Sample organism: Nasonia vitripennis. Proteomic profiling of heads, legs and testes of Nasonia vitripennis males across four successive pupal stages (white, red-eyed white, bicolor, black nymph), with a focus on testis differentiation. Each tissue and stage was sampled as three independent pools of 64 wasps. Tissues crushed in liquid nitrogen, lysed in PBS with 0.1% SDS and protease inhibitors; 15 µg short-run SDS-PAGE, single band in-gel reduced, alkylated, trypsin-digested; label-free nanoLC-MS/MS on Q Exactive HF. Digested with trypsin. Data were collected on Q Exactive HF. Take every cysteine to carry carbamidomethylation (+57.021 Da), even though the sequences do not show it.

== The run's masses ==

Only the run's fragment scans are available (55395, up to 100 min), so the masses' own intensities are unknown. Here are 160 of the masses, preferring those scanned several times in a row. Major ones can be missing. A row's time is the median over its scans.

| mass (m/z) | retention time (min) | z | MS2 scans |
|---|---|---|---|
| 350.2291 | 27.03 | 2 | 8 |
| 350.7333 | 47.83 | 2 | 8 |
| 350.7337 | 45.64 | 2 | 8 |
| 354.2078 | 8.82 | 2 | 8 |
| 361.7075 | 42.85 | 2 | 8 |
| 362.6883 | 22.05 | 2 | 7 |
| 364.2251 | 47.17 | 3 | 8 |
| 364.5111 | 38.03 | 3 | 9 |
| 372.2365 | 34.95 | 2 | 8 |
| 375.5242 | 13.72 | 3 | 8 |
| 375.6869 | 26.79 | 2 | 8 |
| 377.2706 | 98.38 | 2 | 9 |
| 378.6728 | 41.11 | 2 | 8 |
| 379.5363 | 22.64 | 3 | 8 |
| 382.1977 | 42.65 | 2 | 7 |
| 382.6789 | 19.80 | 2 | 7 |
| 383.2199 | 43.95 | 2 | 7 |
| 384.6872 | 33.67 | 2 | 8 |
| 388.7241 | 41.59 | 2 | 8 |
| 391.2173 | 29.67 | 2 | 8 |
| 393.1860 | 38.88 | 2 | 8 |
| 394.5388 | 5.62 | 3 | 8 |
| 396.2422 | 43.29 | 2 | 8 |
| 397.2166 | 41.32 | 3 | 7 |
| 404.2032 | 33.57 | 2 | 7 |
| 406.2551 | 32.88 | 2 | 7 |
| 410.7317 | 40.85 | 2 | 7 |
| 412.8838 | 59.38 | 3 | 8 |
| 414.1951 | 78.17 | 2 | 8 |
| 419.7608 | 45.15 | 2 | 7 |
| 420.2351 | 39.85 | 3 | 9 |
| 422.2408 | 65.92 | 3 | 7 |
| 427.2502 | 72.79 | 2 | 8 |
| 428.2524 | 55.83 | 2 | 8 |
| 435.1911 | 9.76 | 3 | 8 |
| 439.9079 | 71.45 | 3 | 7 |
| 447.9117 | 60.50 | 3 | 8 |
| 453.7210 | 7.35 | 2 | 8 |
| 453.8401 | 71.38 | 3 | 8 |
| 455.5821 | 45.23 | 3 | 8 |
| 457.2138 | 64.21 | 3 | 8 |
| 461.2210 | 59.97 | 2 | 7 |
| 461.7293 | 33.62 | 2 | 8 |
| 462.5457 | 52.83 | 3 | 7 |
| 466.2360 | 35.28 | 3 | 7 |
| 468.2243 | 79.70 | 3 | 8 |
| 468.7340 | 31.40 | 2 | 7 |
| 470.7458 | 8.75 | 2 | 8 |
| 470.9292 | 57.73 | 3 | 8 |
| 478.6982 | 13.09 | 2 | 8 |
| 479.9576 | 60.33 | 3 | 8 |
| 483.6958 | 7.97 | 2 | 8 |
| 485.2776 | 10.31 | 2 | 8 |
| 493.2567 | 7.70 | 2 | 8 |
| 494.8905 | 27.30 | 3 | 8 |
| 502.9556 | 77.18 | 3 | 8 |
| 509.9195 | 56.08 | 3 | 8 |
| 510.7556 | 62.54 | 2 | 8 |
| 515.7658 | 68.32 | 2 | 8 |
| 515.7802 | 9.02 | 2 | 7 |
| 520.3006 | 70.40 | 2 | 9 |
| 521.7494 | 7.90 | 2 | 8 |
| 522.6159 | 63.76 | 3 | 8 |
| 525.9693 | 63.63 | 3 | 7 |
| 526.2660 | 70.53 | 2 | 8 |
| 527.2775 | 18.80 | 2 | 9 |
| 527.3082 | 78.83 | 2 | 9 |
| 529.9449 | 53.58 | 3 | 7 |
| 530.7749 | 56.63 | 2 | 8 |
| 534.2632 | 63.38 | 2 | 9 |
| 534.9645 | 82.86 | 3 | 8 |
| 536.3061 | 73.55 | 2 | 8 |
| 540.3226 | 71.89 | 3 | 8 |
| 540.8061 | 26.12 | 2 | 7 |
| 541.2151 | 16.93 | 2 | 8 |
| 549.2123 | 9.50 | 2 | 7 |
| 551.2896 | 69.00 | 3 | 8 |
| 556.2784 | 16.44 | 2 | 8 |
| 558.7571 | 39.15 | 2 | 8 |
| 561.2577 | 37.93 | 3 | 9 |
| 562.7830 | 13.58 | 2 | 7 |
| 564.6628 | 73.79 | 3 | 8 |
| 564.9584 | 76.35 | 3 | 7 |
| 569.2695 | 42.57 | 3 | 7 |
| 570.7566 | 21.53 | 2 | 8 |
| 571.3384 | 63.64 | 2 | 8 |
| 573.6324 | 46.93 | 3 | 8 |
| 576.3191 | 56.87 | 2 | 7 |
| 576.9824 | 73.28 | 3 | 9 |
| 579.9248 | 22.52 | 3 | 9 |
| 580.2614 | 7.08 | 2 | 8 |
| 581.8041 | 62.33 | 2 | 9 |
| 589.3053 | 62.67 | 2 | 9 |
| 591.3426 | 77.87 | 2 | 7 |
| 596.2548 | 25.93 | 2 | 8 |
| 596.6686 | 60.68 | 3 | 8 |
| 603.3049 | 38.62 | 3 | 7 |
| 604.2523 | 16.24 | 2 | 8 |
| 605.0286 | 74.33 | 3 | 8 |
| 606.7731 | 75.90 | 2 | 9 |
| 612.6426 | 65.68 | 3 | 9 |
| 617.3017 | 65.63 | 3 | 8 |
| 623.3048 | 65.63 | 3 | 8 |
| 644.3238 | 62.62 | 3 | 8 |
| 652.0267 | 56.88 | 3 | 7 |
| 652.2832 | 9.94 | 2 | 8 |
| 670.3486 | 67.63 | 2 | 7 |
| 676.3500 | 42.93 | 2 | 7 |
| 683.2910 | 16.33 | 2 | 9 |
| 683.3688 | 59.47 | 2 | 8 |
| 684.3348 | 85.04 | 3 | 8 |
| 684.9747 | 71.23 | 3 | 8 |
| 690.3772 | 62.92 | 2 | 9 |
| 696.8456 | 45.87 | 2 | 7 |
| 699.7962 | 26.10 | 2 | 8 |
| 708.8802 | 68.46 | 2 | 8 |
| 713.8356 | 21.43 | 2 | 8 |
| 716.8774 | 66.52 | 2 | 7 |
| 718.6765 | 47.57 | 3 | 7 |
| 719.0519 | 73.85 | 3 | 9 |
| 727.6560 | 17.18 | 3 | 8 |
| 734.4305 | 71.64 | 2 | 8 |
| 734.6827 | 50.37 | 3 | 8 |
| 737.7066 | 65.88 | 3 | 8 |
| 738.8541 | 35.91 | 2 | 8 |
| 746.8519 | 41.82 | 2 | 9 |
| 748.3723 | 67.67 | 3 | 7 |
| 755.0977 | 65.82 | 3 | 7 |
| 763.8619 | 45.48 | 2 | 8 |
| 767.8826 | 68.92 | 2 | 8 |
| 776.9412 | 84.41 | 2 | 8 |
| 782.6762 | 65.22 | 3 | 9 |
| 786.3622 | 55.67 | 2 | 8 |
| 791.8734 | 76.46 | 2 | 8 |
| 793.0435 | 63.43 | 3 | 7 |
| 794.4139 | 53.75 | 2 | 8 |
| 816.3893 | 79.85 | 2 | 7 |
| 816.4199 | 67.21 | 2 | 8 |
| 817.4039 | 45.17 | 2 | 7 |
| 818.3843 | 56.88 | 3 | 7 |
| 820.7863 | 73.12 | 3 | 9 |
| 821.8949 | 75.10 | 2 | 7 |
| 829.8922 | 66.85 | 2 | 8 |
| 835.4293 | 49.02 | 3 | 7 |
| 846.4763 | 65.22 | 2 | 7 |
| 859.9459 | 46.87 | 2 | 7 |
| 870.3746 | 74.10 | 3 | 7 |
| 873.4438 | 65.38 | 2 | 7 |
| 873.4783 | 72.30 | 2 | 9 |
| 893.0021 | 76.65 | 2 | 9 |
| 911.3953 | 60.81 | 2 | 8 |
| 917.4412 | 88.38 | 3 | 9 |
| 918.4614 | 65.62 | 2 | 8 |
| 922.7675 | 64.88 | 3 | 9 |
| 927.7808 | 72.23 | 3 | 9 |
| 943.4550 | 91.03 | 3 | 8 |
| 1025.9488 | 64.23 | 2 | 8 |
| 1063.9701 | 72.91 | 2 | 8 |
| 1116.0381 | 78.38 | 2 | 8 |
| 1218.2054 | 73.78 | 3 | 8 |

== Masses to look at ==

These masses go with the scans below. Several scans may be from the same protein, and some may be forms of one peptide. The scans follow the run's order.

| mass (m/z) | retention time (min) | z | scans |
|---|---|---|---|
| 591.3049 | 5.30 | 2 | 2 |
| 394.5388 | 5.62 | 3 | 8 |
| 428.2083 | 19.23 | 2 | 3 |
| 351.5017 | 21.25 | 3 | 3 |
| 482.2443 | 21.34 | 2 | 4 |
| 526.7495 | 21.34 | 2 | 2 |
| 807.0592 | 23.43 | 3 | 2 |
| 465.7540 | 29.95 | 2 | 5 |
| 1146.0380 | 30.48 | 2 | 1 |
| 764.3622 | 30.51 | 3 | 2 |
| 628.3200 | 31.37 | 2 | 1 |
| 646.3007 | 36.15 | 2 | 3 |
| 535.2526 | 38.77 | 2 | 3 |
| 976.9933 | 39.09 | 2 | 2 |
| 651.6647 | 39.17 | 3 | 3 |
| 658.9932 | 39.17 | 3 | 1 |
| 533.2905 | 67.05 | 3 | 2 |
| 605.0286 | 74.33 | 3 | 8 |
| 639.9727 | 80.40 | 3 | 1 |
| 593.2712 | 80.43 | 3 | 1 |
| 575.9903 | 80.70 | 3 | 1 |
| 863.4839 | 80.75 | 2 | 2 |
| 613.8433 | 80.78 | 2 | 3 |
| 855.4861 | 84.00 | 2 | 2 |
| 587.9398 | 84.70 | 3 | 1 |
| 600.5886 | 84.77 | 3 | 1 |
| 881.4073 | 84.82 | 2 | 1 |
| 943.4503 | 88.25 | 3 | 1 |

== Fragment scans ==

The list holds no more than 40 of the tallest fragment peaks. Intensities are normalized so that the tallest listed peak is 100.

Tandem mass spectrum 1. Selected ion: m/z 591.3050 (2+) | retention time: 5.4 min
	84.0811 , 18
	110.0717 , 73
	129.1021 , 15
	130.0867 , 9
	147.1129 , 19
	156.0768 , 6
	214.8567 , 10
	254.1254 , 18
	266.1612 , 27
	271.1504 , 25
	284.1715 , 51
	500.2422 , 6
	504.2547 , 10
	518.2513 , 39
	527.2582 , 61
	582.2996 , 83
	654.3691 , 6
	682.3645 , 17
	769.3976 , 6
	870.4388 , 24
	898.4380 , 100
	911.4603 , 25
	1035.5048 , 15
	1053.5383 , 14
Peptide matches: {"NRPSGGISEHK": "99%"}
From: Malic enzyme (A0A7M7LK23)
Fragment annotation: 147.1129 y1, 284.1715 y2, 500.2422 y4, 911.4603 y9, 271.1504 b2, 682.3645 b7, 769.3976 b8, 898.4380 b9, 1035.5048 b10, 518.2513 b10(2+), 129.1021 y1-H2O, 130.0867 y1-NH3, 266.1612 y2-H2O, 254.1254 b2-NH3, 654.3691 a7, 870.4388 a9, 582.2996 parent-H2O(2+), 84.0811 immonium K-NH3, 110.0717 immonium H

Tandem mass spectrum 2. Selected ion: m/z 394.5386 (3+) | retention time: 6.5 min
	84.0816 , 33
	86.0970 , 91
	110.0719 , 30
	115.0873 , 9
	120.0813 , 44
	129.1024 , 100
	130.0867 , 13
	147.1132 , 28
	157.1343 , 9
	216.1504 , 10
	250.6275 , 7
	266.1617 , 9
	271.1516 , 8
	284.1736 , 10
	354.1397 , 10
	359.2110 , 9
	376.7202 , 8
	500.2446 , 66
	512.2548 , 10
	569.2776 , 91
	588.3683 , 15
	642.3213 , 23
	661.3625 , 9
The same neutral mass as scan 1, in a different charge state. The peaks in common include that scan's b2, y1, y2 and y4.
Peptide matches: {"NRPSGGISEHK": "99%"}
From: Malic enzyme (A0A7M7LK23)
Fragment annotation: 147.1132 y1, 284.1736 y2, 500.2446 y4, 250.6275 y4(2+), 271.1516 b2, 512.2548 b5, 569.2776 b6, 129.1024 y1-H2O, 130.0867 y1-NH3, 266.1617 y2-H2O, 354.1397 internal SEH, 84.0816 immonium K-NH3, 86.0970 immonium L/I, 110.0719 immonium H

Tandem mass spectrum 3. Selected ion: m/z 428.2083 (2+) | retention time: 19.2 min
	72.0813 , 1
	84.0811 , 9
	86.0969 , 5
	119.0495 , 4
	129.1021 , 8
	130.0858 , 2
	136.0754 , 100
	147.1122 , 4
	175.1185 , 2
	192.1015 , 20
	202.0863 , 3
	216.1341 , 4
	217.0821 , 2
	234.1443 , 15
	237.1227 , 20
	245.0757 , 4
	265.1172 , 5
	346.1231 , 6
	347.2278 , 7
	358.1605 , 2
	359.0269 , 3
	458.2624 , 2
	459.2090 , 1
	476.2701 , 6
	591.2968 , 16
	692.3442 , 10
Peptide matches: {"YTDELSK": "99%"}
From: Malic enzyme (A0A7M7LK23)
Fragment annotation: 147.1122 y1, 234.1443 y2, 347.2278 y3, 476.2701 y4, 591.2968 y5, 692.3442 y6, 265.1172 b2, 129.1021 y1-H2O, 130.0858 y1-NH3, 216.1341 y2-H2O, 458.2624 y4-H2O, 237.1227 a2, 217.0821 internal TD, 245.0757 internal DE, 346.1231 internal TDE, 358.1605 internal DEL, 459.2090 internal TDEL, 84.0811 immonium K-NH3, 86.0969 immonium L/I, 136.0754 immonium Y

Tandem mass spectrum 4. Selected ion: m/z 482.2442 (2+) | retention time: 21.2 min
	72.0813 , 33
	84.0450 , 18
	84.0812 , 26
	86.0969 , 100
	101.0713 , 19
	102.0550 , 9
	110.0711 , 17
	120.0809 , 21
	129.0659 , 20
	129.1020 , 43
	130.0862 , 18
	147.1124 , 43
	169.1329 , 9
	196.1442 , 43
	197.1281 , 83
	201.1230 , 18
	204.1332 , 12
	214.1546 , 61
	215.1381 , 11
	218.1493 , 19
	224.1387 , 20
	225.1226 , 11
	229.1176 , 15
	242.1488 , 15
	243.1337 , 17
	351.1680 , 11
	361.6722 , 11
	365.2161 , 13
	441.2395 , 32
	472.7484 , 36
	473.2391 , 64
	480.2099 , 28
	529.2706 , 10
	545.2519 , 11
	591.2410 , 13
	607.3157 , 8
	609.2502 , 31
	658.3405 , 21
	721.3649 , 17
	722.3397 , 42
Peptide matches: {"QILEEM[+15.9949]GK": "99%"}
From: Malic enzyme (A0A7M7LK23)
Fragment annotation: 147.1124 y1, 204.1332 y2, 351.1680 y3, 480.2099 y4, 609.2502 y5, 722.3397 y6, 361.6722 y6(2+), 242.1488 b2, 129.1020 y1-H2O, 130.0862 y1-NH3, 545.2519 y5-CH4SO, 591.2410 y5-H2O, 658.3405 y6-CH4SO, 224.1387 b2-H2O, 225.1226 b2-NH3, 101.0713 a1, 214.1546 a2, 473.2391 parent-H2O(2+), 215.1381 internal LE-CO, 243.1337 internal LE, 84.0450 immonium E-H2O, 84.0812 immonium K-NH3, 86.0969 immonium L/I, 102.0550 immonium E

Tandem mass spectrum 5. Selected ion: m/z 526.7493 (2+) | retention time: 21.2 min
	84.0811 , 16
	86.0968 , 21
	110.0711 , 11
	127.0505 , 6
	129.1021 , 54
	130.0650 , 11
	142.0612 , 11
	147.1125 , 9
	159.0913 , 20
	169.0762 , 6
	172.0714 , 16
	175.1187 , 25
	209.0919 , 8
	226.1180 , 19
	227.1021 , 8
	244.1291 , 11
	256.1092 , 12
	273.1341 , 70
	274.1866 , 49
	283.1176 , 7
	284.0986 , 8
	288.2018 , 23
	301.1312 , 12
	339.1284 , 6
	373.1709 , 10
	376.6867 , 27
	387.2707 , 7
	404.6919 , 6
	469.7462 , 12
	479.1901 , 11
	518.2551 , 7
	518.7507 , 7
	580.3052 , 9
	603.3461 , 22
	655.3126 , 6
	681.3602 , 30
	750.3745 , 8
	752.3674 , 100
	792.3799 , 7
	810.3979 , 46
Peptide matches: {"NWPEHDVR": "98%"}
From: Malic enzyme (A0A7M7LK23)
Fragment annotation: 175.1187 y1, 274.1866 y2, 655.3126 y5, 752.3674 y6, 376.6867 y6(2+), 301.1312 b2, 283.1176 b2-H2O, 284.0986 b2-NH3, 273.1341 a2, 209.0919 internal PE-H2O, 227.1021 internal PE, 479.1901 internal PEHD, 110.0711 immonium H, 159.0913 immonium W

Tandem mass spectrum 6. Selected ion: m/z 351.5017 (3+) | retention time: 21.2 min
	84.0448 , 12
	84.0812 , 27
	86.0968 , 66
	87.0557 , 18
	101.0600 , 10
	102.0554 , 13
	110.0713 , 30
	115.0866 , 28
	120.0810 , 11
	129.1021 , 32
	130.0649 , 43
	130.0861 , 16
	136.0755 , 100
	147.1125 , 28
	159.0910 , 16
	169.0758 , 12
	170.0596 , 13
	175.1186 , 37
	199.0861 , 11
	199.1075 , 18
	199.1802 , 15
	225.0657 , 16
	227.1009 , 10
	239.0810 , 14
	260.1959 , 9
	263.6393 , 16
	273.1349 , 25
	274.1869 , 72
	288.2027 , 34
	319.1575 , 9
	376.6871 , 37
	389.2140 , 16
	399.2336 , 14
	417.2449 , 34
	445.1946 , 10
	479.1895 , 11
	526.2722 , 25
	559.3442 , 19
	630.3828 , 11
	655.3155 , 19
The same neutral mass as scan 5, at another charge and at about the same time. Shared peaks include that scan's y1, y2, y5 and y6(2+).
Peptide matches: {"NWPEHDVR": "99%"}
From: Malic enzyme (A0A7M7LK23)
Fragment annotation: 175.1186 y1, 274.1869 y2, 389.2140 y3, 526.2722 y4, 263.6393 y4(2+), 655.3155 y5, 376.6871 y6(2+), 319.1575 y5-H2O(2+), 87.0557 a1, 273.1349 a2, 479.1895 internal PEHD, 84.0448 immonium E-H2O, 102.0554 immonium E, 110.0713 immonium H, 159.0910 immonium W

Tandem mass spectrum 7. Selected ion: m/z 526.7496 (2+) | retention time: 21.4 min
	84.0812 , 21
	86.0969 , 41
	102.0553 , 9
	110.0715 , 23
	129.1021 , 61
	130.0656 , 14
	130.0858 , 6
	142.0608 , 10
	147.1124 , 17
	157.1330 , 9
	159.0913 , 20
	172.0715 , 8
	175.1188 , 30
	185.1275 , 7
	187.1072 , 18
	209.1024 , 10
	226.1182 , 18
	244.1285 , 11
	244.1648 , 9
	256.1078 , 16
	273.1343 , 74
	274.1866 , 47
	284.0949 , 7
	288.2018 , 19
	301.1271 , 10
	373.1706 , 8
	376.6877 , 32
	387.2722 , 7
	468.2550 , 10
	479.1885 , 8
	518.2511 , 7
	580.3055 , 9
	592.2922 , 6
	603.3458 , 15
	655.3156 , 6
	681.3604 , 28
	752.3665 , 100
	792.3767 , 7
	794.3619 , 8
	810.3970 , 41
The same precursor as scan 5 and at about the same time. Recurring here: that scan's b2, y1, y2, y5, y6 and y6(2+).
Peptide matches: {"NWPEHDVR": "98%"}
From: Malic enzyme (A0A7M7LK23)
Fragment annotation: 175.1188 y1, 274.1866 y2, 655.3156 y5, 752.3665 y6, 376.6877 y6(2+), 301.1271 b2, 273.1343 a2, 479.1885 internal PEHD, 102.0553 immonium E, 110.0715 immonium H, 159.0913 immonium W

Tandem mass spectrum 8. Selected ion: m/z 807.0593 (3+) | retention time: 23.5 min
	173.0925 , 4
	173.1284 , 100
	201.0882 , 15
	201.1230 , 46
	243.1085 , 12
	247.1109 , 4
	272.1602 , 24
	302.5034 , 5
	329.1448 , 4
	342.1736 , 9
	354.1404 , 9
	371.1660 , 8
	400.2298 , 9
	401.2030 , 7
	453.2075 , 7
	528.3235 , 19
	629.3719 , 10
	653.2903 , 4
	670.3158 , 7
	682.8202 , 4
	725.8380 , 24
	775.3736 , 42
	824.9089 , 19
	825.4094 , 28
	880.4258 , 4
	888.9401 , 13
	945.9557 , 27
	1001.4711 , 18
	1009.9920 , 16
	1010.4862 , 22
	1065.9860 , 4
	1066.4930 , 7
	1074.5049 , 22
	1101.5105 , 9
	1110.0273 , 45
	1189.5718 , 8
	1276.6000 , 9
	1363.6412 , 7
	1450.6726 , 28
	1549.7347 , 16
Peptide matches: {"SIAEQNQVVSSSGTNCQTPQRK": "99%"}
From: Malic enzyme (A0A7M7LK23)
Fragment annotation: 528.3235 y4, 629.3719 y5, 1189.5718 y10, 1276.6000 y11, 1363.6412 y12, 1450.6726 y13, 725.8380 y13(2+), 1549.7347 y14, 775.3736 y14(2+), 824.9089 y15(2+), 888.9401 y16(2+), 945.9557 y17(2+), 1009.9920 y18(2+), 1074.5049 y19(2+), 1110.0273 y20(2+), 201.1230 b2, 272.1602 b3, 401.2030 b4, 880.4258 y16-NH3(2+), 1001.4711 y18-NH3(2+), 1065.9860 y19-NH3(2+), 1101.5105 y20-NH3(2+), 173.1284 a2, 173.0925 internal AE-CO, 201.0882 internal AE, 243.1085 internal QN, 329.1448 internal AEQ, 371.1660 internal QNQ, 825.4094 y15(2+)+i, 1010.4862 y18(2+)+i, 1066.4930 y19-NH3(2+)+i

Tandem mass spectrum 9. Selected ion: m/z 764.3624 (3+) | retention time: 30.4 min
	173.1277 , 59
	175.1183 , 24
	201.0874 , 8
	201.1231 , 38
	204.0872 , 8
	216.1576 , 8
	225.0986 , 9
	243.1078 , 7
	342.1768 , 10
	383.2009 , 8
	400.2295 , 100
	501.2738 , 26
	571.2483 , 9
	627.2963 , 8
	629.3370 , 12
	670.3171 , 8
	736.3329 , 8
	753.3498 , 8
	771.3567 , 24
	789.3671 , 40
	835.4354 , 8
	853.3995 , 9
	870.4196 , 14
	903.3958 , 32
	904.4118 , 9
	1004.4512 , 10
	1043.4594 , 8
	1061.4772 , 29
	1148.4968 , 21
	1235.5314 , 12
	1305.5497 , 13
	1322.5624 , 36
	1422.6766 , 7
Relative to scan 8, the neutral mass is about 128.09 Da lighter. Recurring here: that scan's b2. Shifted by that mass: that scan's y4 to 400.2295 (y3 here), y5 to 501.2738 (y4 here), y10 to 1061.4772 (y9 here), y11 to 1148.4968 (y10 here), y12 to 1235.5314 (y11 here).
Peptide matches: {"SIAEQNQVVSSSGTNCQTPQR": "99%"}
From: Malic enzyme (A0A7M7LK23)
Fragment annotation: 175.1183 y1, 400.2295 y3, 501.2738 y4, 629.3370 y5, 789.3671 y6, 903.3958 y7, 1004.4512 y8, 1061.4772 y9, 1148.4968 y10, 1235.5314 y11, 1322.5624 y12, 201.1231 b2, 771.3567 b7, 870.4196 b8, 383.2009 y3-NH3, 1043.4594 y9-H2O, 1305.5497 y12-NH3, 753.3498 b7-H2O, 853.3995 b8-NH3, 173.1277 a2, 201.0874 internal AE, 243.1078 internal QN, 342.1768 internal NQV

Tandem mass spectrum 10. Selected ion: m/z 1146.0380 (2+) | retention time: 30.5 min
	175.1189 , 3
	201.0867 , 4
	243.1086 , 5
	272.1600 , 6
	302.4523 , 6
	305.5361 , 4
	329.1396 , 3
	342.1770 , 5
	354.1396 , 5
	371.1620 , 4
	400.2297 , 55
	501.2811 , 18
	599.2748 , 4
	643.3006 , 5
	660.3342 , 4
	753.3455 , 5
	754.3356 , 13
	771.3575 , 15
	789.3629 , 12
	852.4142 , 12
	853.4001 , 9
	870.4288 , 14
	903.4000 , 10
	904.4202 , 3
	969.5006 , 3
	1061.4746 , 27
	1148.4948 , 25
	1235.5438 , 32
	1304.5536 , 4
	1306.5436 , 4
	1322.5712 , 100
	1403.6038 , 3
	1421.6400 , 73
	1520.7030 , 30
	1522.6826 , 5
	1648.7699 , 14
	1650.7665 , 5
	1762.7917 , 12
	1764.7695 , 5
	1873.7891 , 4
Same neutral mass as scan 9, at another charge and at about the same time. Shared peaks include scan 9's y3, y4, y6, y7, y9, y10, y11 and y12.
Peptide matches: {"SIAEQNQVVSSSGTNCQTPQR": "99%"}
From: Malic enzyme (A0A7M7LK23)
Fragment annotation: 175.1189 y1, 400.2297 y3, 501.2811 y4, 789.3629 y6, 903.4000 y7, 1061.4746 y9, 1148.4948 y10, 1235.5438 y11, 1322.5712 y12, 1421.6400 y13, 1520.7030 y14, 1648.7699 y15, 1762.7917 y16, 272.1600 b3, 643.3006 b6, 771.3575 b7, 870.4288 b8, 969.5006 b9, 1304.5536 y12-H2O, 753.3455 b7-H2O, 754.3356 b7-NH3, 852.4142 b8-H2O, 853.4001 b8-NH3, 201.0867 internal AE, 243.1086 internal QN, 342.1770 internal NQV

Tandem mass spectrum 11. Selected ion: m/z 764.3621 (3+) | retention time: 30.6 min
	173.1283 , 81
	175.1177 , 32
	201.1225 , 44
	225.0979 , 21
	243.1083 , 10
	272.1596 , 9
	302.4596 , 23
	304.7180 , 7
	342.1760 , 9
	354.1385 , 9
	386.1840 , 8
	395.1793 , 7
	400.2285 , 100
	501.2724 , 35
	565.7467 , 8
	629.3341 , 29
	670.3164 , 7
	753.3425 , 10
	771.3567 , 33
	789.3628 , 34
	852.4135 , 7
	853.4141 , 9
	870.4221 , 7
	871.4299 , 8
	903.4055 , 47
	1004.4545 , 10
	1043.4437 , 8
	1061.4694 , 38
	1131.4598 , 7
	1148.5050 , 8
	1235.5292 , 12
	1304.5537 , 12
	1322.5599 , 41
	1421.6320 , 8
The same precursor as scan 9 and at about the same time. Recurring here: that scan's y5, y6, y7, y8, y9, y10, y11 and y12.
Peptide matches: {"SIAEQNQVVSSSGTNCQTPQR": "99%"}
From: Malic enzyme (A0A7M7LK23)
Fragment annotation: 175.1177 y1, 400.2285 y3, 501.2724 y4, 629.3341 y5, 789.3628 y6, 395.1793 y6(2+), 903.4055 y7, 1004.4545 y8, 1061.4694 y9, 1148.5050 y10, 1235.5292 y11, 1322.5599 y12, 1421.6320 y13, 201.1225 b2, 272.1596 b3, 771.3567 b7, 870.4221 b8, 386.1840 y6-H2O(2+), 565.7467 y10-H2O(2+), 1304.5537 y12-H2O, 753.3425 b7-H2O, 852.4135 b8-H2O, 173.1283 a2, 243.1083 internal QN, 342.1760 internal NQV

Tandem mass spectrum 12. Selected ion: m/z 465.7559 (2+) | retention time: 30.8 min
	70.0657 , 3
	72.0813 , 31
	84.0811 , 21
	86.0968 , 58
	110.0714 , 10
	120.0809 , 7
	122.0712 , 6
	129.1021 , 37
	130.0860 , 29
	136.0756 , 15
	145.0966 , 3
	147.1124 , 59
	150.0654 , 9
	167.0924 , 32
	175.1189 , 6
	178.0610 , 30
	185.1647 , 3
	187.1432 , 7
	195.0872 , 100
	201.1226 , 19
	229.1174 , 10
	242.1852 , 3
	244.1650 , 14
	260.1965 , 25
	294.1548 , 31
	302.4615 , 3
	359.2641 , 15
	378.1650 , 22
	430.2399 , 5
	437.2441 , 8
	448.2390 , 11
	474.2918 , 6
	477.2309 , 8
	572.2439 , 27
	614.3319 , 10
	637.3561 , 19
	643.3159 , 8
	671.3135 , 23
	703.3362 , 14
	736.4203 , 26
Peptide matches: {"GHVYDVLK": "99%"}
From: Malic enzyme (A0A7M7LK23)
Fragment annotation: 147.1124 y1, 260.1965 y2, 359.2641 y3, 474.2918 y4, 637.3561 y5, 736.4203 y6, 437.2441 y7(2+), 195.0872 b2, 294.1548 b3, 572.2439 b5, 671.3135 b6, 129.1021 y1-H2O, 130.0860 y1-NH3, 242.1852 y2-H2O, 167.0924 a2, 643.3159 a6, 378.1650 internal VYD, 477.2309 internal VYDV, 72.0813 immonium V, 84.0811 immonium K-NH3, 86.0968 immonium L/I, 110.0714 immonium H, 136.0756 immonium Y

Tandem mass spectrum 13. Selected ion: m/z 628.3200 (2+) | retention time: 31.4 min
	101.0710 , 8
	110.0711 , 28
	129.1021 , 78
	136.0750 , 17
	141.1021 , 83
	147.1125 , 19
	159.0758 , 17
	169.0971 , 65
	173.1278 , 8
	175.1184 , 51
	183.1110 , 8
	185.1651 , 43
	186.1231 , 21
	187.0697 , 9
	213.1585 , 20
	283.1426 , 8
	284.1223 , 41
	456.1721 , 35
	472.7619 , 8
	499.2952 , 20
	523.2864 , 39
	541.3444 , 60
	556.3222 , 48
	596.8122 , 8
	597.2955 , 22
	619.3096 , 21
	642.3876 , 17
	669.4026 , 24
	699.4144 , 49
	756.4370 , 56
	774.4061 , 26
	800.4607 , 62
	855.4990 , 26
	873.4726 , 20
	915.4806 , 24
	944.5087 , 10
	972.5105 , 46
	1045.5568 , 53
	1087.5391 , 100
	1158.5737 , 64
Peptide matches: {"PADGDTGTPGLVR": "99%"}
From: Malic enzyme (A0A7M7LK23)
Fragment annotation: 175.1184 y1, 541.3444 y5, 642.3876 y6, 699.4144 y7, 800.4607 y8, 915.4806 y9, 972.5105 y10, 1087.5391 y11, 1158.5737 y12, 169.0971 b2, 284.1223 b3, 456.1721 b5, 141.1021 a2, 619.3096 parent-H2O(2+), 159.0758 internal TG, 185.1651 internal LV-CO, 187.0697 internal AD, 213.1585 internal LV

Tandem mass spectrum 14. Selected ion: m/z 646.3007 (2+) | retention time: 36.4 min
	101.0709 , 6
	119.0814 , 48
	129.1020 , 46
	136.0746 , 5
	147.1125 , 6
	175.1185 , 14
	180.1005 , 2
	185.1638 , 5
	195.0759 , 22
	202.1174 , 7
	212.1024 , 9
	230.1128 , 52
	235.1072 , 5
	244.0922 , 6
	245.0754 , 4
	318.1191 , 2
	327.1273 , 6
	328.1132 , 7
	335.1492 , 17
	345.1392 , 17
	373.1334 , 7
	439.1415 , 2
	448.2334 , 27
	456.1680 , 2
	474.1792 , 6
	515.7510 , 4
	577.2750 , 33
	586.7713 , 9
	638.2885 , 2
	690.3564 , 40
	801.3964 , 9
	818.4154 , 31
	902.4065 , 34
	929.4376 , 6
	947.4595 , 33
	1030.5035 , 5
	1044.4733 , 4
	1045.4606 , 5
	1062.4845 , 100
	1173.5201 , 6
Peptide matches: {"TQDEQLELCR": "99%"}
From: Malic enzyme (A0A7M7LK23)
Fragment annotation: 175.1185 y1, 335.1492 y2, 448.2334 y3, 577.2750 y4, 690.3564 y5, 818.4154 y6, 947.4595 y7, 1062.4845 y8, 230.1128 b2, 345.1392 b3, 474.1792 b4, 318.1191 y2-NH3, 801.3964 y6-NH3, 1044.4733 y8-H2O, 1045.4606 y8-NH3, 1173.5201 y9-NH3, 586.7713 y9-H2O(2+), 212.1024 b2-H2O, 327.1273 b3-H2O, 328.1132 b3-NH3, 456.1680 b4-H2O, 202.1174 a2, 244.0922 internal QD, 245.0754 internal DE, 373.1334 internal QDE, 101.0709 immonium Q

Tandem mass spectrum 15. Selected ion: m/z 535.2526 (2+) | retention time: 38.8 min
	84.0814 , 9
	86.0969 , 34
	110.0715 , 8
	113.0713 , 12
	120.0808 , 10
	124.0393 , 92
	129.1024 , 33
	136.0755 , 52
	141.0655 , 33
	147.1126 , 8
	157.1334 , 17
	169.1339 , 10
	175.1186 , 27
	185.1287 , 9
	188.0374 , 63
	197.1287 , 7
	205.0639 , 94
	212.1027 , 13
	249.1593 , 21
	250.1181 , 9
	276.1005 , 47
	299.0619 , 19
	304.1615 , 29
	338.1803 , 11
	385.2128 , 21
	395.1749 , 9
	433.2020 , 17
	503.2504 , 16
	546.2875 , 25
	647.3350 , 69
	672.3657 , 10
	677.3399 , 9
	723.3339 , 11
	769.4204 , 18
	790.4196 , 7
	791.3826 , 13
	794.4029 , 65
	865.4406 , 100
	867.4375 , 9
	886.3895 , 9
Peptide matches: {"GM[+15.9949]AFTIEER": "99%"}
From: Malic enzyme (A0A7M7LK23)
Fragment annotation: 175.1186 y1, 304.1615 y2, 433.2020 y3, 546.2875 y4, 647.3350 y5, 794.4029 y6, 865.4406 y7, 205.0639 b2, 276.1005 b3, 141.0655 b2-CH4SO, 212.1027 b3-CH4SO, 503.2504 parent-CH4SO(2+), 86.0969 immonium L/I, 120.0808 immonium F

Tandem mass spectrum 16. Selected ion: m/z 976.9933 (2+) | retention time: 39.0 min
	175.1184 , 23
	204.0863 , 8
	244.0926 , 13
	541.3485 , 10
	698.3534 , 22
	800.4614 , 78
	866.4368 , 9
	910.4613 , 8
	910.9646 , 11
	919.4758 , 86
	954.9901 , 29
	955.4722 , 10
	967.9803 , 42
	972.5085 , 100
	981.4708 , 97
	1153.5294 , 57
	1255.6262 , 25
Compared with scan 13, the neutral mass is about 697.35 Da heavier. The peaks in common include scan 13's y1, y5, y8 and y10. Shifted by that mass: that scan's b2 to 866.4368 (b8 here), b3 to 981.4708 (b9 here), b5 to 1153.5294 (b11 here).
Peptide matches: {"DQLGQRPADGDTGTPGLVR": "90%"}
From: Malic enzyme (A0A7M7LK23)
Fragment annotation: 175.1184 y1, 541.3485 y5, 800.4614 y8, 972.5085 y10, 1255.6262 y13, 919.4758 y18(2+), 244.0926 b2, 698.3534 b6, 866.4368 b8, 981.4708 b9, 1153.5294 b11, 955.4722 y10-NH3, 910.9646 y18-NH3(2+), 967.9803 parent-H2O(2+)

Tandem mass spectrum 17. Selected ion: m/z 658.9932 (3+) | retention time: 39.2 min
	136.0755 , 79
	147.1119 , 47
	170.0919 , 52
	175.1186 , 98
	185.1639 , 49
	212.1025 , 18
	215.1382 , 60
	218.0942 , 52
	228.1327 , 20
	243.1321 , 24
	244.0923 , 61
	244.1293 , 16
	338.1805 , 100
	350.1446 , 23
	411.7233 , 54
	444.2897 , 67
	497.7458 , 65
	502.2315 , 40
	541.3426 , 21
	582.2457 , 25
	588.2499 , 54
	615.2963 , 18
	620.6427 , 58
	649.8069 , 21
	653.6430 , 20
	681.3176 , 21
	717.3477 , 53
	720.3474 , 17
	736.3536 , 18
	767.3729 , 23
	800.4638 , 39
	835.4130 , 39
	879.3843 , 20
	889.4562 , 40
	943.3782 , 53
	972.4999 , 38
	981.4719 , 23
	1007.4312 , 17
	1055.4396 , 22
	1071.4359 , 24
Peptide matches: {"DQLGQRPADGDTGTPGLVR + a sodium ion in place of a proton (+21.982 Da) (site open)": "40%"}
From: Malic enzyme (A0A7M7LK23), if the peptide is right
Fragment annotation: 175.1186 y1, 444.2897 y4, 541.3426 y5, 800.4638 y8, 972.4999 y10, 717.3477 y14(2+), 620.6427 y18(3+), 244.0923 b2, 502.2315 b9(2+), 588.2499 b11(2+), 681.3176 b6-NH3

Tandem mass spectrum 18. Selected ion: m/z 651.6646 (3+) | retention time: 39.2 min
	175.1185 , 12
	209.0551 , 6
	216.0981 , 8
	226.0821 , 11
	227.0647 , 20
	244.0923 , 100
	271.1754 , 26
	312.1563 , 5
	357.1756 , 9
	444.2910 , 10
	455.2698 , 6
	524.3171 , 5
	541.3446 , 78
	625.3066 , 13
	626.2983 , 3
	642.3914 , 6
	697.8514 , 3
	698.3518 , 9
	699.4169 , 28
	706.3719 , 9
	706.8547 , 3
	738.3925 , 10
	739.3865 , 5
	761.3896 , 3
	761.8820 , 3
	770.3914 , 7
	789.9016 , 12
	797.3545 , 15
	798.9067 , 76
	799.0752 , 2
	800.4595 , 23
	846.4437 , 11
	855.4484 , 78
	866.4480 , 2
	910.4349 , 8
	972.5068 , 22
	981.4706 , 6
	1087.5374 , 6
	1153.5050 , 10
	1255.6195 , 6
The same neutral mass as scan 16, in a different charge state and at about the same time. The peaks in common include scan 16's b6, b8, b9, y1, y5, y8, y10 and y13.
Peptide matches: {"DQLGQRPADGDTGTPGLVR": "99%"}
From: Malic enzyme (A0A7M7LK23)
Fragment annotation: 175.1185 y1, 444.2910 y4, 541.3446 y5, 271.1754 y5(2+), 642.3914 y6, 699.4169 y7, 800.4595 y8, 972.5068 y10, 1087.5374 y11, 1255.6195 y13, 706.3719 y14(2+), 770.3914 y15(2+), 798.9067 y16(2+), 855.4484 y17(2+), 244.0923 b2, 357.1756 b3, 698.3518 b6, 866.4480 b8, 981.4706 b9, 524.3171 y5-NH3, 697.8514 y14-NH3(2+), 761.3896 y15-H2O(2+), 761.8820 y15-NH3(2+), 789.9016 y16-H2O(2+), 846.4437 y17-H2O(2+), 226.0821 b2-H2O, 227.0647 b2-NH3, 216.0981 a2, 455.2698 internal LGQR

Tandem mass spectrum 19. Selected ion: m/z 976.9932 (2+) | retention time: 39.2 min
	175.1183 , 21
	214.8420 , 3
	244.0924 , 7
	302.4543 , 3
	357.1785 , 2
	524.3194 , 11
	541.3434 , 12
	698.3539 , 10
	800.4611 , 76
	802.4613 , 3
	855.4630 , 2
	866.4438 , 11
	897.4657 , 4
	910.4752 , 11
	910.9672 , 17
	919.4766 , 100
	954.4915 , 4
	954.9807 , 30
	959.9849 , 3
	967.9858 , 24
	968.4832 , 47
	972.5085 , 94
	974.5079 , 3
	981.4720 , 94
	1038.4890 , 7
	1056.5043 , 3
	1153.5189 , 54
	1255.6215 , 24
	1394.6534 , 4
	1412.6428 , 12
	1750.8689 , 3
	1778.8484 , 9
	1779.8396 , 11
Same neutral mass as scan 18, at another charge and at about the same time. Recurring here: scan 18's b6, b8, b9, y1, y5, y8, y10 and y13.
Peptide matches: {"DQLGQRPADGDTGTPGLVR": "99%"}
From: Malic enzyme (A0A7M7LK23)
Fragment annotation: 175.1183 y1, 541.3434 y5, 800.4611 y8, 972.5085 y10, 1255.6215 y13, 919.4766 y18(2+), 244.0924 b2, 357.1785 b3, 698.3539 b6, 866.4438 b8, 981.4720 b9, 1038.4890 b10, 1153.5189 b11, 1412.6428 b14, 1778.8484 b18, 524.3194 y5-NH3, 954.4915 y10-H2O, 910.4752 y18-H2O(2+), 910.9672 y18-NH3(2+), 1750.8689 a18, 967.9858 parent-H2O(2+), 968.4832 parent-NH3(2+), 1779.8396 b18+i

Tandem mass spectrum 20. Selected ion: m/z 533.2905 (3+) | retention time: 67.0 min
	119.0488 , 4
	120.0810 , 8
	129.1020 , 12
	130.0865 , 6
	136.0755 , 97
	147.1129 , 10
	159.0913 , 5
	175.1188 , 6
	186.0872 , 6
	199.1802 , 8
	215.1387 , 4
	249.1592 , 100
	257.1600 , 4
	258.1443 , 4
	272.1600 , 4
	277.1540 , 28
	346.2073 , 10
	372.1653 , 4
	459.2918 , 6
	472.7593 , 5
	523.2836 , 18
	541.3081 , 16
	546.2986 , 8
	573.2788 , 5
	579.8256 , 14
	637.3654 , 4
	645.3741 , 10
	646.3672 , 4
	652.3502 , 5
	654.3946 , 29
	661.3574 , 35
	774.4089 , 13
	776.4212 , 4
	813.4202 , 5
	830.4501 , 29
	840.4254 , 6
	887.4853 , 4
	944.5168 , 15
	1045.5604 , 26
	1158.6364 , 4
Peptide matches: {"YIYLTGLLDRNEK": "99%"}
From: Malic enzyme (A0A7M7LK23)
Fragment annotation: 147.1129 y1, 546.2986 y4, 774.4089 y6, 887.4853 y7, 944.5168 y8, 472.7593 y8(2+), 1045.5604 y9, 523.2836 y9(2+), 1158.6364 y10, 579.8256 y10(2+), 661.3574 y11(2+), 277.1540 b2, 129.1020 y1-H2O, 130.0865 y1-NH3, 258.1443 y2-H2O, 652.3502 y11-H2O(2+), 249.1592 a2, 215.1387 internal LT, 272.1600 internal LTG, 136.0755 immonium Y
Likely interfering peptide: KQVGQLIGQWLAQK (3+), giving 257.1600 b2, 346.2073 y3, 459.2918 y4, 541.3081 b5, 645.3741 y5, 654.3946 b6, 830.4501 y7

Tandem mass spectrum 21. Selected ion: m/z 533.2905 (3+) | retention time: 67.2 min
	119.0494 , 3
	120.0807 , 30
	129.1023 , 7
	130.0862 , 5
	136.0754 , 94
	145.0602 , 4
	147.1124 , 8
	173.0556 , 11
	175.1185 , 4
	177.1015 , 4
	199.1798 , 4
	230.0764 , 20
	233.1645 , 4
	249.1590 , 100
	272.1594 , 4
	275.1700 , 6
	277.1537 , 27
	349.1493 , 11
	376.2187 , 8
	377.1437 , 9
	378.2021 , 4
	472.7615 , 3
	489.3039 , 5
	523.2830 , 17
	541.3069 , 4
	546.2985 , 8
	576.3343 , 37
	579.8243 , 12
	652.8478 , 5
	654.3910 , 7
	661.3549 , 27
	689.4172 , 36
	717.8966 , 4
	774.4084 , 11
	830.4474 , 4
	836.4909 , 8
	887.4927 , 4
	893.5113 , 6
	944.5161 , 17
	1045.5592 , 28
The same precursor as scan 20 and at about the same time. The peaks in common include that scan's y6, y7, y8, y8(2+), y9, y9(2+), y10(2+) and y11(2+).
Peptide matches: {"YIYLTGLLDRNEK": "99%"}
From: Malic enzyme (A0A7M7LK23)
Fragment annotation: 147.1124 y1, 546.2985 y4, 774.4084 y6, 887.4927 y7, 944.5161 y8, 472.7615 y8(2+), 1045.5592 y9, 523.2830 y9(2+), 579.8243 y10(2+), 661.3549 y11(2+), 717.8966 y12(2+), 277.1537 b2, 129.1023 y1-H2O, 130.0862 y1-NH3, 652.8478 b11-H2O(2+), 249.1590 a2, 272.1594 internal LTG, 378.2021 internal YLT, 136.0754 immonium Y

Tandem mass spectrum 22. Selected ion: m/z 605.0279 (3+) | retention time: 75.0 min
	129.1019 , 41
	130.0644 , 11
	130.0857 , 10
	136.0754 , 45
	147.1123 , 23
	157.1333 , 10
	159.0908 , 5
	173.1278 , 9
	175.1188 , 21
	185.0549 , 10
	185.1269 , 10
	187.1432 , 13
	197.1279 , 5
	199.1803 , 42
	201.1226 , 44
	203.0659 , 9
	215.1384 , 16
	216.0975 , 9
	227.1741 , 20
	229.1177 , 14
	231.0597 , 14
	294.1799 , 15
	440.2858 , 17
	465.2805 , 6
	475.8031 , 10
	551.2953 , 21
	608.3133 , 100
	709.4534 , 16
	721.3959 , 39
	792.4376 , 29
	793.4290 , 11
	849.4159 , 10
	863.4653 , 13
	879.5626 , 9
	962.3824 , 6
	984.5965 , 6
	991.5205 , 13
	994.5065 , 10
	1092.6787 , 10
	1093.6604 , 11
Peptide matches: {"LAKPSVLIGAAAIGGAFTR": "99%"}
From: Malic enzyme (A0A7M7LK23)
Fragment annotation: 175.1188 y1, 551.2953 y5, 608.3133 y6, 721.3959 y7, 792.4376 y8, 863.4653 y9, 991.5205 y11, 185.1269 b2, 709.4534 b7, 879.5626 b9, 440.2858 b9(2+), 475.8031 b10(2+), 1092.6787 b12, 197.1279 b4-NH3(2+), 157.1333 a2, 199.1803 internal LI-CO, 227.1741 internal LI

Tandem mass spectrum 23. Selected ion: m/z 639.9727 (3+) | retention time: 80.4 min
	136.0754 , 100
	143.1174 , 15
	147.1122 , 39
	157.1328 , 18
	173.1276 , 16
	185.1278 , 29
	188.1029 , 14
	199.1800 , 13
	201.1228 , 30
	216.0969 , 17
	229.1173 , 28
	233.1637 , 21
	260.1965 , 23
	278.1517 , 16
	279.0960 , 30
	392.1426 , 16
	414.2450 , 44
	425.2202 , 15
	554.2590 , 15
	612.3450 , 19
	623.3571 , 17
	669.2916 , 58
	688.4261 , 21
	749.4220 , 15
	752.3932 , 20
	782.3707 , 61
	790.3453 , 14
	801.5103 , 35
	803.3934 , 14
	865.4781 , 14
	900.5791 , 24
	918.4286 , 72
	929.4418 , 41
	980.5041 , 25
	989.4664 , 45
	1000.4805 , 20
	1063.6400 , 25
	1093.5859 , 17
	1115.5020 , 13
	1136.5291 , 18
Peptide matches: {"RVTGPEYDAFIDEFMK": "99%"}
From: Malic enzyme (A0A7M7LK23)
Fragment annotation: 147.1122 y1, 278.1517 y2, 425.2202 y3, 554.2590 y4, 669.2916 y5, 782.3707 y6, 929.4418 y7, 1000.4805 y8, 1115.5020 y9, 414.2450 b4, 803.3934 b7, 918.4286 b8, 989.4664 b9, 1136.5291 b10, 173.1276 internal VT-CO, 201.1228 internal VT, 229.1173 internal ID, 279.0960 internal YD, 392.1426 internal DEF, 136.0754 immonium Y

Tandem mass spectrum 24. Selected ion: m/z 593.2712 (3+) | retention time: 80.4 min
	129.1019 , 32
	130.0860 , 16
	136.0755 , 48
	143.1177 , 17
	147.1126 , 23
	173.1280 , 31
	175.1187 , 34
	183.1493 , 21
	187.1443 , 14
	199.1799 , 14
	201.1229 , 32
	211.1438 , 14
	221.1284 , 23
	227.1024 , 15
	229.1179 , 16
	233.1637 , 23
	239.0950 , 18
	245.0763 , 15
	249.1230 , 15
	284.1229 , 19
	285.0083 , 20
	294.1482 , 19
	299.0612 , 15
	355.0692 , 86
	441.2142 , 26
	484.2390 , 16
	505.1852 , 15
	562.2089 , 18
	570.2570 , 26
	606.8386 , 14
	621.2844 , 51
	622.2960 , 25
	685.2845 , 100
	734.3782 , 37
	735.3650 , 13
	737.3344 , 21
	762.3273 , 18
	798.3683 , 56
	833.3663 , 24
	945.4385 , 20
Peptide matches: {"VTGPEYDAFIDEFM[+15.9949]K": "99%"}
From: Malic enzyme (A0A7M7LK23)
Fragment annotation: 147.1126 y1, 294.1482 y2, 441.2142 y3, 570.2570 y4, 685.2845 y5, 798.3683 y6, 945.4385 y7, 201.1229 b2, 484.2390 b5, 762.3273 b7, 833.3663 b8, 129.1019 y1-H2O, 130.0860 y1-NH3, 621.2844 y5-CH4SO, 173.1280 a2, 227.1024 internal PE, 229.1179 internal ID, 245.0763 internal DE, 284.1229 internal GPE, 136.0755 immonium Y

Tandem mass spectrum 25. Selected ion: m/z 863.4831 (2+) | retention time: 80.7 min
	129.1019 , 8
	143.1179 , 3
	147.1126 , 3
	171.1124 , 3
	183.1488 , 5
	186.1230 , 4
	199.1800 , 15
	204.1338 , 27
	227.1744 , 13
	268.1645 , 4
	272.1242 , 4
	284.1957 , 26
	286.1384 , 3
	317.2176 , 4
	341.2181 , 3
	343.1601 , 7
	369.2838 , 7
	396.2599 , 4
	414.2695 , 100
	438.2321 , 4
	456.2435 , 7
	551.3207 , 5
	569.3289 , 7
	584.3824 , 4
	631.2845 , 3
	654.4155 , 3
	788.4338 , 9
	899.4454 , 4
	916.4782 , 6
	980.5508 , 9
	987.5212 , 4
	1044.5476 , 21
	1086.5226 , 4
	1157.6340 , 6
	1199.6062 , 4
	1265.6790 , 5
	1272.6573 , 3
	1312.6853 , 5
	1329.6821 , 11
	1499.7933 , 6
Peptide matches: {"ILGLGDLGAQGM[+15.9949]GIPIGK": "99%"}
From: Malic enzyme (A0A7M7LK23)
Fragment annotation: 147.1126 y1, 204.1338 y2, 317.2176 y3, 414.2695 y4, 584.3824 y6, 788.4338 y8, 987.5212 y10, 1044.5476 y11, 1157.6340 y12, 1272.6573 y13, 1329.6821 y14, 1499.7933 y16, 227.1744 b2, 284.1957 b3, 569.3289 b6, 1199.6062 b13, 1312.6853 b14, 129.1019 y1-H2O, 186.1230 y2-H2O, 396.2599 y4-H2O, 980.5508 y11-CH4SO, 1265.6790 y14-CH4SO, 551.3207 b6-H2O, 199.1800 a2, 143.1179 internal LG-CO, 171.1124 internal LG, 268.1645 internal GIP, 286.1384 internal LGD, 341.2181 internal LGLG, 343.1601 internal GLGD

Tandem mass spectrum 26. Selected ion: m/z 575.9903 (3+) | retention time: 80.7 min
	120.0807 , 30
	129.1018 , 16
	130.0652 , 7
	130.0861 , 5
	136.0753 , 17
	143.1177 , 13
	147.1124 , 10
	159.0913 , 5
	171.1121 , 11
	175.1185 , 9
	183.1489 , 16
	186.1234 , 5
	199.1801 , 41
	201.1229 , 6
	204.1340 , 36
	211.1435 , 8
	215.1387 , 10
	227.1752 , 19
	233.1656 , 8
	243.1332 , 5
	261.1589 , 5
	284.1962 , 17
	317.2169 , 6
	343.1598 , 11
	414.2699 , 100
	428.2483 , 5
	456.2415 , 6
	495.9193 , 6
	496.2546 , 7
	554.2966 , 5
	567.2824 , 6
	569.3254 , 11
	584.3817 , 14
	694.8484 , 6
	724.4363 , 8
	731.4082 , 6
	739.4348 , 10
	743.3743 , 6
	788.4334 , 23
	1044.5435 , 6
The same neutral mass as scan 25, at another charge and at about the same time. The peaks in common include scan 25's b6, y1, y2, y3, y4, y6, y8 and y11.
Peptide matches: {"ILGLGDLGAQGM[+15.9949]GIPIGK": "99%"}
From: Malic enzyme (A0A7M7LK23)
Fragment annotation: 147.1124 y1, 204.1340 y2, 317.2169 y3, 414.2699 y4, 584.3817 y6, 731.4082 y7, 788.4334 y8, 1044.5435 y11, 227.1752 b2, 284.1962 b3, 569.3254 b6, 739.4348 b8, 129.1018 y1-H2O, 130.0861 y1-NH3, 186.1234 y2-H2O, 724.4363 y8-CH4SO, 199.1801 a2, 143.1177 internal LG-CO, 171.1121 internal LG, 183.1489 internal IP-CO, 211.1435 internal IP, 343.1598 internal GLGD

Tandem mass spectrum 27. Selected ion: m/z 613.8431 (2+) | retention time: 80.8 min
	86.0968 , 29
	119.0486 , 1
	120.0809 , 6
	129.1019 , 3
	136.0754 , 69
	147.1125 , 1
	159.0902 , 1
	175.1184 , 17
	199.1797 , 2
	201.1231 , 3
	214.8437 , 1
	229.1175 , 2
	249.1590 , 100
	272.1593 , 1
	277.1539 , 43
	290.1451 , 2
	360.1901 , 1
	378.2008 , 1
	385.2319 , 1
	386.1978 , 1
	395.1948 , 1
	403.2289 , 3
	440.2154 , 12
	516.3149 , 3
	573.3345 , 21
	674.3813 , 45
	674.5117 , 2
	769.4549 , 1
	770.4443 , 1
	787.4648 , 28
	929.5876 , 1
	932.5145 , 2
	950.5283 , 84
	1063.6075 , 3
Compared with scan 20, the neutral mass is about 371.18 Da lighter. Recurring here: that scan's b2. Moved by the same mass: that scan's y4 to 175.1184 (y1 here), y6 to 403.2289 (y3 here), y7 to 516.3149 (y4 here), y8 to 573.3345 (y5 here), y9 to 674.3813 (y6 here).
Peptide matches: {"YIYLTGLLDR": "99%"}
From: Malic enzyme (A0A7M7LK23)
Fragment annotation: 175.1184 y1, 290.1451 y2, 403.2289 y3, 516.3149 y4, 573.3345 y5, 674.3813 y6, 787.4648 y7, 950.5283 y8, 1063.6075 y9, 277.1539 b2, 440.2154 b3, 386.1978 y3-NH3, 769.4549 y7-H2O, 770.4443 y7-NH3, 385.2319 y7-H2O(2+), 932.5145 y8-H2O, 249.1590 a2, 201.1231 internal LD-CO, 229.1175 internal LD, 272.1593 internal LTG, 360.1901 internal YLT-H2O, 378.2008 internal YLT, 86.0968 immonium L/I, 136.0754 immonium Y

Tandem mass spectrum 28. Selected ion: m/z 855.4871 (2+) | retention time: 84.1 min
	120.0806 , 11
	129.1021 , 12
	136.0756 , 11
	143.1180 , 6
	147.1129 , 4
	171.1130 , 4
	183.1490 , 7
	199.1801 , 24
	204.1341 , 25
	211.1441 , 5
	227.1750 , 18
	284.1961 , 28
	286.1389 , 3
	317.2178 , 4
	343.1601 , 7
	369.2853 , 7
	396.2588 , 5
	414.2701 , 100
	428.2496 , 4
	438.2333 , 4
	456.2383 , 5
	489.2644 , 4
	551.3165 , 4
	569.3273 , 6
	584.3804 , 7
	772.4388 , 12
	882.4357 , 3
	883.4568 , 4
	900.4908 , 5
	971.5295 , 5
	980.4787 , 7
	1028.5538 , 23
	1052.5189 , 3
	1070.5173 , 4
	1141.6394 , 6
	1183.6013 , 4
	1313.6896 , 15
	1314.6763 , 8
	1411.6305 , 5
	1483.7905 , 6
Compared with scan 26, the neutral mass is about 15.99 Da lighter. Recurring here: scan 26's b2, b3, b6, y1, y2, y3, y4 and y6. Moved by the same mass: scan 26's y8 to 772.4388, y11 to 1028.5538.
Peptide matches: {"ILGLGDLGAQGMGIPIGK": "99%"}
From: Malic enzyme (A0A7M7LK23)
Fragment annotation: 147.1129 y1, 204.1341 y2, 317.2178 y3, 414.2701 y4, 584.3804 y6, 772.4388 y8, 900.4908 y9, 971.5295 y10, 1028.5538 y11, 1141.6394 y12, 1313.6896 y14, 1483.7905 y16, 227.1750 b2, 284.1961 b3, 569.3273 b6, 1183.6013 b13, 129.1021 y1-H2O, 396.2588 y4-H2O, 551.3165 b6-H2O, 199.1801 a2, 143.1180 internal LG-CO, 171.1130 internal LG, 183.1490 internal IP-CO, 211.1441 internal IP, 286.1389 internal LGD, 343.1601 internal GLGD

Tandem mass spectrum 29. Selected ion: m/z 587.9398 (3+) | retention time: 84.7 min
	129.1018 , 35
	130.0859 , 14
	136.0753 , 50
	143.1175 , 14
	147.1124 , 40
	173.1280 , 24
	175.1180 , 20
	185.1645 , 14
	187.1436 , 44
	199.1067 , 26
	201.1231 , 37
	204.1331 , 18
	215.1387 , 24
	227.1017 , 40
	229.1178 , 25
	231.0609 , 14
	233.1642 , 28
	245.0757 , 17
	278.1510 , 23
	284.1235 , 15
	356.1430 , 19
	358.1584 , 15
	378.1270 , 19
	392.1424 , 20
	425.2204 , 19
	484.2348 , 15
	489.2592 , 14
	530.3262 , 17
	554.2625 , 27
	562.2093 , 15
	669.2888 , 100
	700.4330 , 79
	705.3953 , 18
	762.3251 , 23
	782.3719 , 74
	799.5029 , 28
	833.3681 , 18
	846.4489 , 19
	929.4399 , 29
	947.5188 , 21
Relative to scan 24, this peptide measures about 15.99 Da lighter. Recurring here: scan 24's b2, b5, b7, b8 and y1. Shifted by that mass: scan 24's y2 to 278.1510, y3 to 425.2204, y4 to 554.2625, y5 to 669.2888, y6 to 782.3719.
Peptide matches: {"VTGPEYDAFIDEFMK": "99%"}
From: Malic enzyme (A0A7M7LK23)
Fragment annotation: 147.1124 y1, 278.1510 y2, 425.2204 y3, 554.2625 y4, 669.2888 y5, 782.3719 y6, 929.4399 y7, 201.1231 b2, 484.2348 b5, 762.3251 b7, 833.3681 b8, 129.1018 y1-H2O, 130.0859 y1-NH3, 173.1280 a2, 199.1067 internal PE-CO, 227.1017 internal PE, 229.1178 internal ID, 245.0757 internal DE, 284.1235 internal GPE, 358.1584 internal IDE, 392.1424 internal DEF, 136.0753 immonium Y
Likely interfering peptide: DDFVGILLER (2+), giving 175.1180 y1, 231.0609 b2, 378.1270 b3, 530.3262 y4, 700.4330 y6, 799.5029 y7

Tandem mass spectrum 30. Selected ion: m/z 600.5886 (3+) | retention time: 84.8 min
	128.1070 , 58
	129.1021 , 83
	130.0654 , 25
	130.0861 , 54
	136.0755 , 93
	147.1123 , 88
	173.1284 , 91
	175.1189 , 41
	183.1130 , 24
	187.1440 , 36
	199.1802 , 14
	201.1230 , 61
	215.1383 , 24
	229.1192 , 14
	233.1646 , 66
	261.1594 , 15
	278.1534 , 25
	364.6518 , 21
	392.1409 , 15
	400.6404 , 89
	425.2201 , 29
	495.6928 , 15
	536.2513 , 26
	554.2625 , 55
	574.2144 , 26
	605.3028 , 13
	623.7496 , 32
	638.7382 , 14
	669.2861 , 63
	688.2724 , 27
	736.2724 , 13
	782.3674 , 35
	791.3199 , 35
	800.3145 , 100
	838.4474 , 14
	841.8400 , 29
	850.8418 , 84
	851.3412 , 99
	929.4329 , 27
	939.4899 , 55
Compared with scan 29, this peptide measures about 37.95 Da heavier. The peaks in common include scan 29's b2, y1, y2, y3, y4, y5, y6 and y7.
Peptide matches: {"VTGPEYDAFIDEFMK + a calcium ion in place of two protons (+37.947 Da) (site open)": "90%"}
From: Malic enzyme (A0A7M7LK23)
Fragment annotation: 147.1123 y1, 278.1534 y2, 425.2201 y3, 554.2625 y4, 669.2861 y5, 782.3674 y6, 929.4329 y7, 800.3145 y13(2+), 850.8418 y14(2+), 201.1230 b2, 129.1021 y1-H2O, 130.0861 y1-NH3, 536.2513 y4-H2O, 791.3199 y13-H2O(2+), 841.8400 y14-H2O(2+), 183.1130 b2-H2O, 173.1284 a2, 229.1192 internal ID, 233.1646 internal FI-CO, 261.1594 internal FI, 392.1409 internal DEF, 136.0755 immonium Y, 851.3412 y14(2+)+i

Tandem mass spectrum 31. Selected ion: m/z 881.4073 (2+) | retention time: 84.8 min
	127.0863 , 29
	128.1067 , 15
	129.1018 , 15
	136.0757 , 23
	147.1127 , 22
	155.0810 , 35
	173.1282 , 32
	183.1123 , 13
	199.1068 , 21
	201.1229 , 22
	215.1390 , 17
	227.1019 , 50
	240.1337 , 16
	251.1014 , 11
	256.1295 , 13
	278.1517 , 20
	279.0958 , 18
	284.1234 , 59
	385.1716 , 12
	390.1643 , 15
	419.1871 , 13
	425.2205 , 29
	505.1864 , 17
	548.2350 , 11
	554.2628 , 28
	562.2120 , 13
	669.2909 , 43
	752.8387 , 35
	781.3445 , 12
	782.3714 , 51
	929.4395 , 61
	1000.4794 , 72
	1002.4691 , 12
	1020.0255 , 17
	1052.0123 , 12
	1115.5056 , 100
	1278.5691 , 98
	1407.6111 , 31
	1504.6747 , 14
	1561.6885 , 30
Same neutral mass as scan 29, in a different charge state and at about the same time. The peaks in common include that scan's b2, y1, y2, y3, y4, y5, y6 and y7.
Peptide matches: {"VTGPEYDAFIDEFMK": "99%"}
From: Malic enzyme (A0A7M7LK23)
Fragment annotation: 147.1127 y1, 278.1517 y2, 425.2205 y3, 554.2628 y4, 669.2909 y5, 782.3714 y6, 929.4395 y7, 1000.4794 y8, 1115.5056 y9, 1278.5691 y10, 1407.6111 y11, 1504.6747 y12, 752.8387 y12(2+), 1561.6885 y13, 781.3445 y13(2+), 201.1229 b2, 129.1018 y1-H2O, 183.1123 b2-H2O, 240.1337 b3-H2O, 173.1282 a2, 127.0863 internal GP-CO, 155.0810 internal GP, 199.1068 internal PE-CO, 227.1019 internal PE, 251.1014 internal YD-CO, 256.1295 internal TGP, 279.0958 internal YD, 284.1234 internal GPE, 385.1716 internal TGPE, 390.1643 internal PEY, 136.0757 immonium Y

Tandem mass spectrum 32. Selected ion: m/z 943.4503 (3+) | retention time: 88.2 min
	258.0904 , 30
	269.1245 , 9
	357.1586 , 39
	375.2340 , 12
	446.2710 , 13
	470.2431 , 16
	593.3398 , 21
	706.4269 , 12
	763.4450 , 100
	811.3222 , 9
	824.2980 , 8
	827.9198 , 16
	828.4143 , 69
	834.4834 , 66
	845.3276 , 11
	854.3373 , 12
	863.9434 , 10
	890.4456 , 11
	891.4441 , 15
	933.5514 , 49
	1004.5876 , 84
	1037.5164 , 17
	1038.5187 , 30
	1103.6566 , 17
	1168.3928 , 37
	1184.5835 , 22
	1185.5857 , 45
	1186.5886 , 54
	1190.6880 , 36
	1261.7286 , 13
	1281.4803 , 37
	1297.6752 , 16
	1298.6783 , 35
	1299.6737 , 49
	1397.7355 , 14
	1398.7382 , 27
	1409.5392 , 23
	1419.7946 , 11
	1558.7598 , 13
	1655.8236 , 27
Peptide matches: {"DHYCTFNDDIQGTASVAVAGLFASLR": "99%"}
From: Malic enzyme (A0A7M7LK23)
Fragment annotation: 375.2340 y3, 446.2710 y4, 593.3398 y5, 706.4269 y6, 763.4450 y7, 834.4834 y8, 933.5514 y9, 1004.5876 y10, 1103.6566 y11, 1190.6880 y12, 1261.7286 y13, 1419.7946 y15, 824.2980 b6, 1168.3928 b9, 1281.4803 b10, 1409.5392 b11, 854.3373 b15-H2O(2+)

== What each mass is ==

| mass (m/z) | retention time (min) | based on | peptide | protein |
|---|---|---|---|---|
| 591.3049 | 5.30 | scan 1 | NRPSGGISEHK | Malic enzyme (A0A7M7LK23) |
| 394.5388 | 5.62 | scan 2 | NRPSGGISEHK | Malic enzyme (A0A7M7LK23) |
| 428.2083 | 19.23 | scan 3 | YTDELSK | Malic enzyme (A0A7M7LK23) |
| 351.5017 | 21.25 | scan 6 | NWPEHDVR | Malic enzyme (A0A7M7LK23) |
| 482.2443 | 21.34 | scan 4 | QILEEM[+15.9949]GK | Malic enzyme (A0A7M7LK23) |
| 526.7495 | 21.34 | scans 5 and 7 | NWPEHDVR | Malic enzyme (A0A7M7LK23) |
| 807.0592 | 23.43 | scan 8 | SIAEQNQVVSSSGTNCQTPQRK | Malic enzyme (A0A7M7LK23) |
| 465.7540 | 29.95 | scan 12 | GHVYDVLK | Malic enzyme (A0A7M7LK23) |
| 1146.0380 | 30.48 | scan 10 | SIAEQNQVVSSSGTNCQTPQR | Malic enzyme (A0A7M7LK23) |
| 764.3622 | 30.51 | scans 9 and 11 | SIAEQNQVVSSSGTNCQTPQR | Malic enzyme (A0A7M7LK23) |
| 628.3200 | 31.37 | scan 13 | PADGDTGTPGLVR | Malic enzyme (A0A7M7LK23) |
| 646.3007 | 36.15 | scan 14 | TQDEQLELCR | Malic enzyme (A0A7M7LK23) |
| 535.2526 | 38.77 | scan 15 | GM[+15.9949]AFTIEER | Malic enzyme (A0A7M7LK23) |
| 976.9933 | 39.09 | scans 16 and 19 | DQLGQRPADGDTGTPGLVR | Malic enzyme (A0A7M7LK23) |
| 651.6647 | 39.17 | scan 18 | DQLGQRPADGDTGTPGLVR | Malic enzyme (A0A7M7LK23) |
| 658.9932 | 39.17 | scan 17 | DQLGQRPADGDTGTPGLVR, carrying a sodium ion in place of a proton (+21.982 Da) at an undetermined site (only a guess) | Malic enzyme (A0A7M7LK23), if the peptide is right |
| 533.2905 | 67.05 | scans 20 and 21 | YIYLTGLLDRNEK | Malic enzyme (A0A7M7LK23) |
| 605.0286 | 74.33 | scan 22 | LAKPSVLIGAAAIGGAFTR | Malic enzyme (A0A7M7LK23) |
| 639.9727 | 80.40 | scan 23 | RVTGPEYDAFIDEFMK | Malic enzyme (A0A7M7LK23) |
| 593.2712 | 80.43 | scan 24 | VTGPEYDAFIDEFM[+15.9949]K | Malic enzyme (A0A7M7LK23) |
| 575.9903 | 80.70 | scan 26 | ILGLGDLGAQGM[+15.9949]GIPIGK | Malic enzyme (A0A7M7LK23) |
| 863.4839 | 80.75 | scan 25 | ILGLGDLGAQGM[+15.9949]GIPIGK | Malic enzyme (A0A7M7LK23) |
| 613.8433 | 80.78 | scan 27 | YIYLTGLLDR | Malic enzyme (A0A7M7LK23) |
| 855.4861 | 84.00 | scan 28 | ILGLGDLGAQGMGIPIGK | Malic enzyme (A0A7M7LK23) |
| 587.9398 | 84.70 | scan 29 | VTGPEYDAFIDEFMK | Malic enzyme (A0A7M7LK23) |
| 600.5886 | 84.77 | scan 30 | VTGPEYDAFIDEFMK and a calcium ion in place of two protons (+37.947 Da), position not fixed by the fragments | Malic enzyme (A0A7M7LK23) |
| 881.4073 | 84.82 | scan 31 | VTGPEYDAFIDEFMK | Malic enzyme (A0A7M7LK23) |
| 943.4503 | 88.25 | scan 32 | DHYCTFNDDIQGTASVAVAGLFASLR | Malic enzyme (A0A7M7LK23) |

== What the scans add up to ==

- Scans 1, 2, 3, 4, 5, 6, 7, 8, 9, 10, 11, 12, 13, 14, 15, 16, 18, 19, 20, 21, 22, 23, 24, 25, 26, 27, 28, 29, 30, 31 and 32: 18 peptides of Malic enzyme (A0A7M7LK23). These scans cover residues 58-79, 86-104, 117-125, 140-149, 155-174, 221-236, 246-263, 305-320, 351-376, 433-443 and 462-488 of its 653 residues. Scan 17 may belong here too.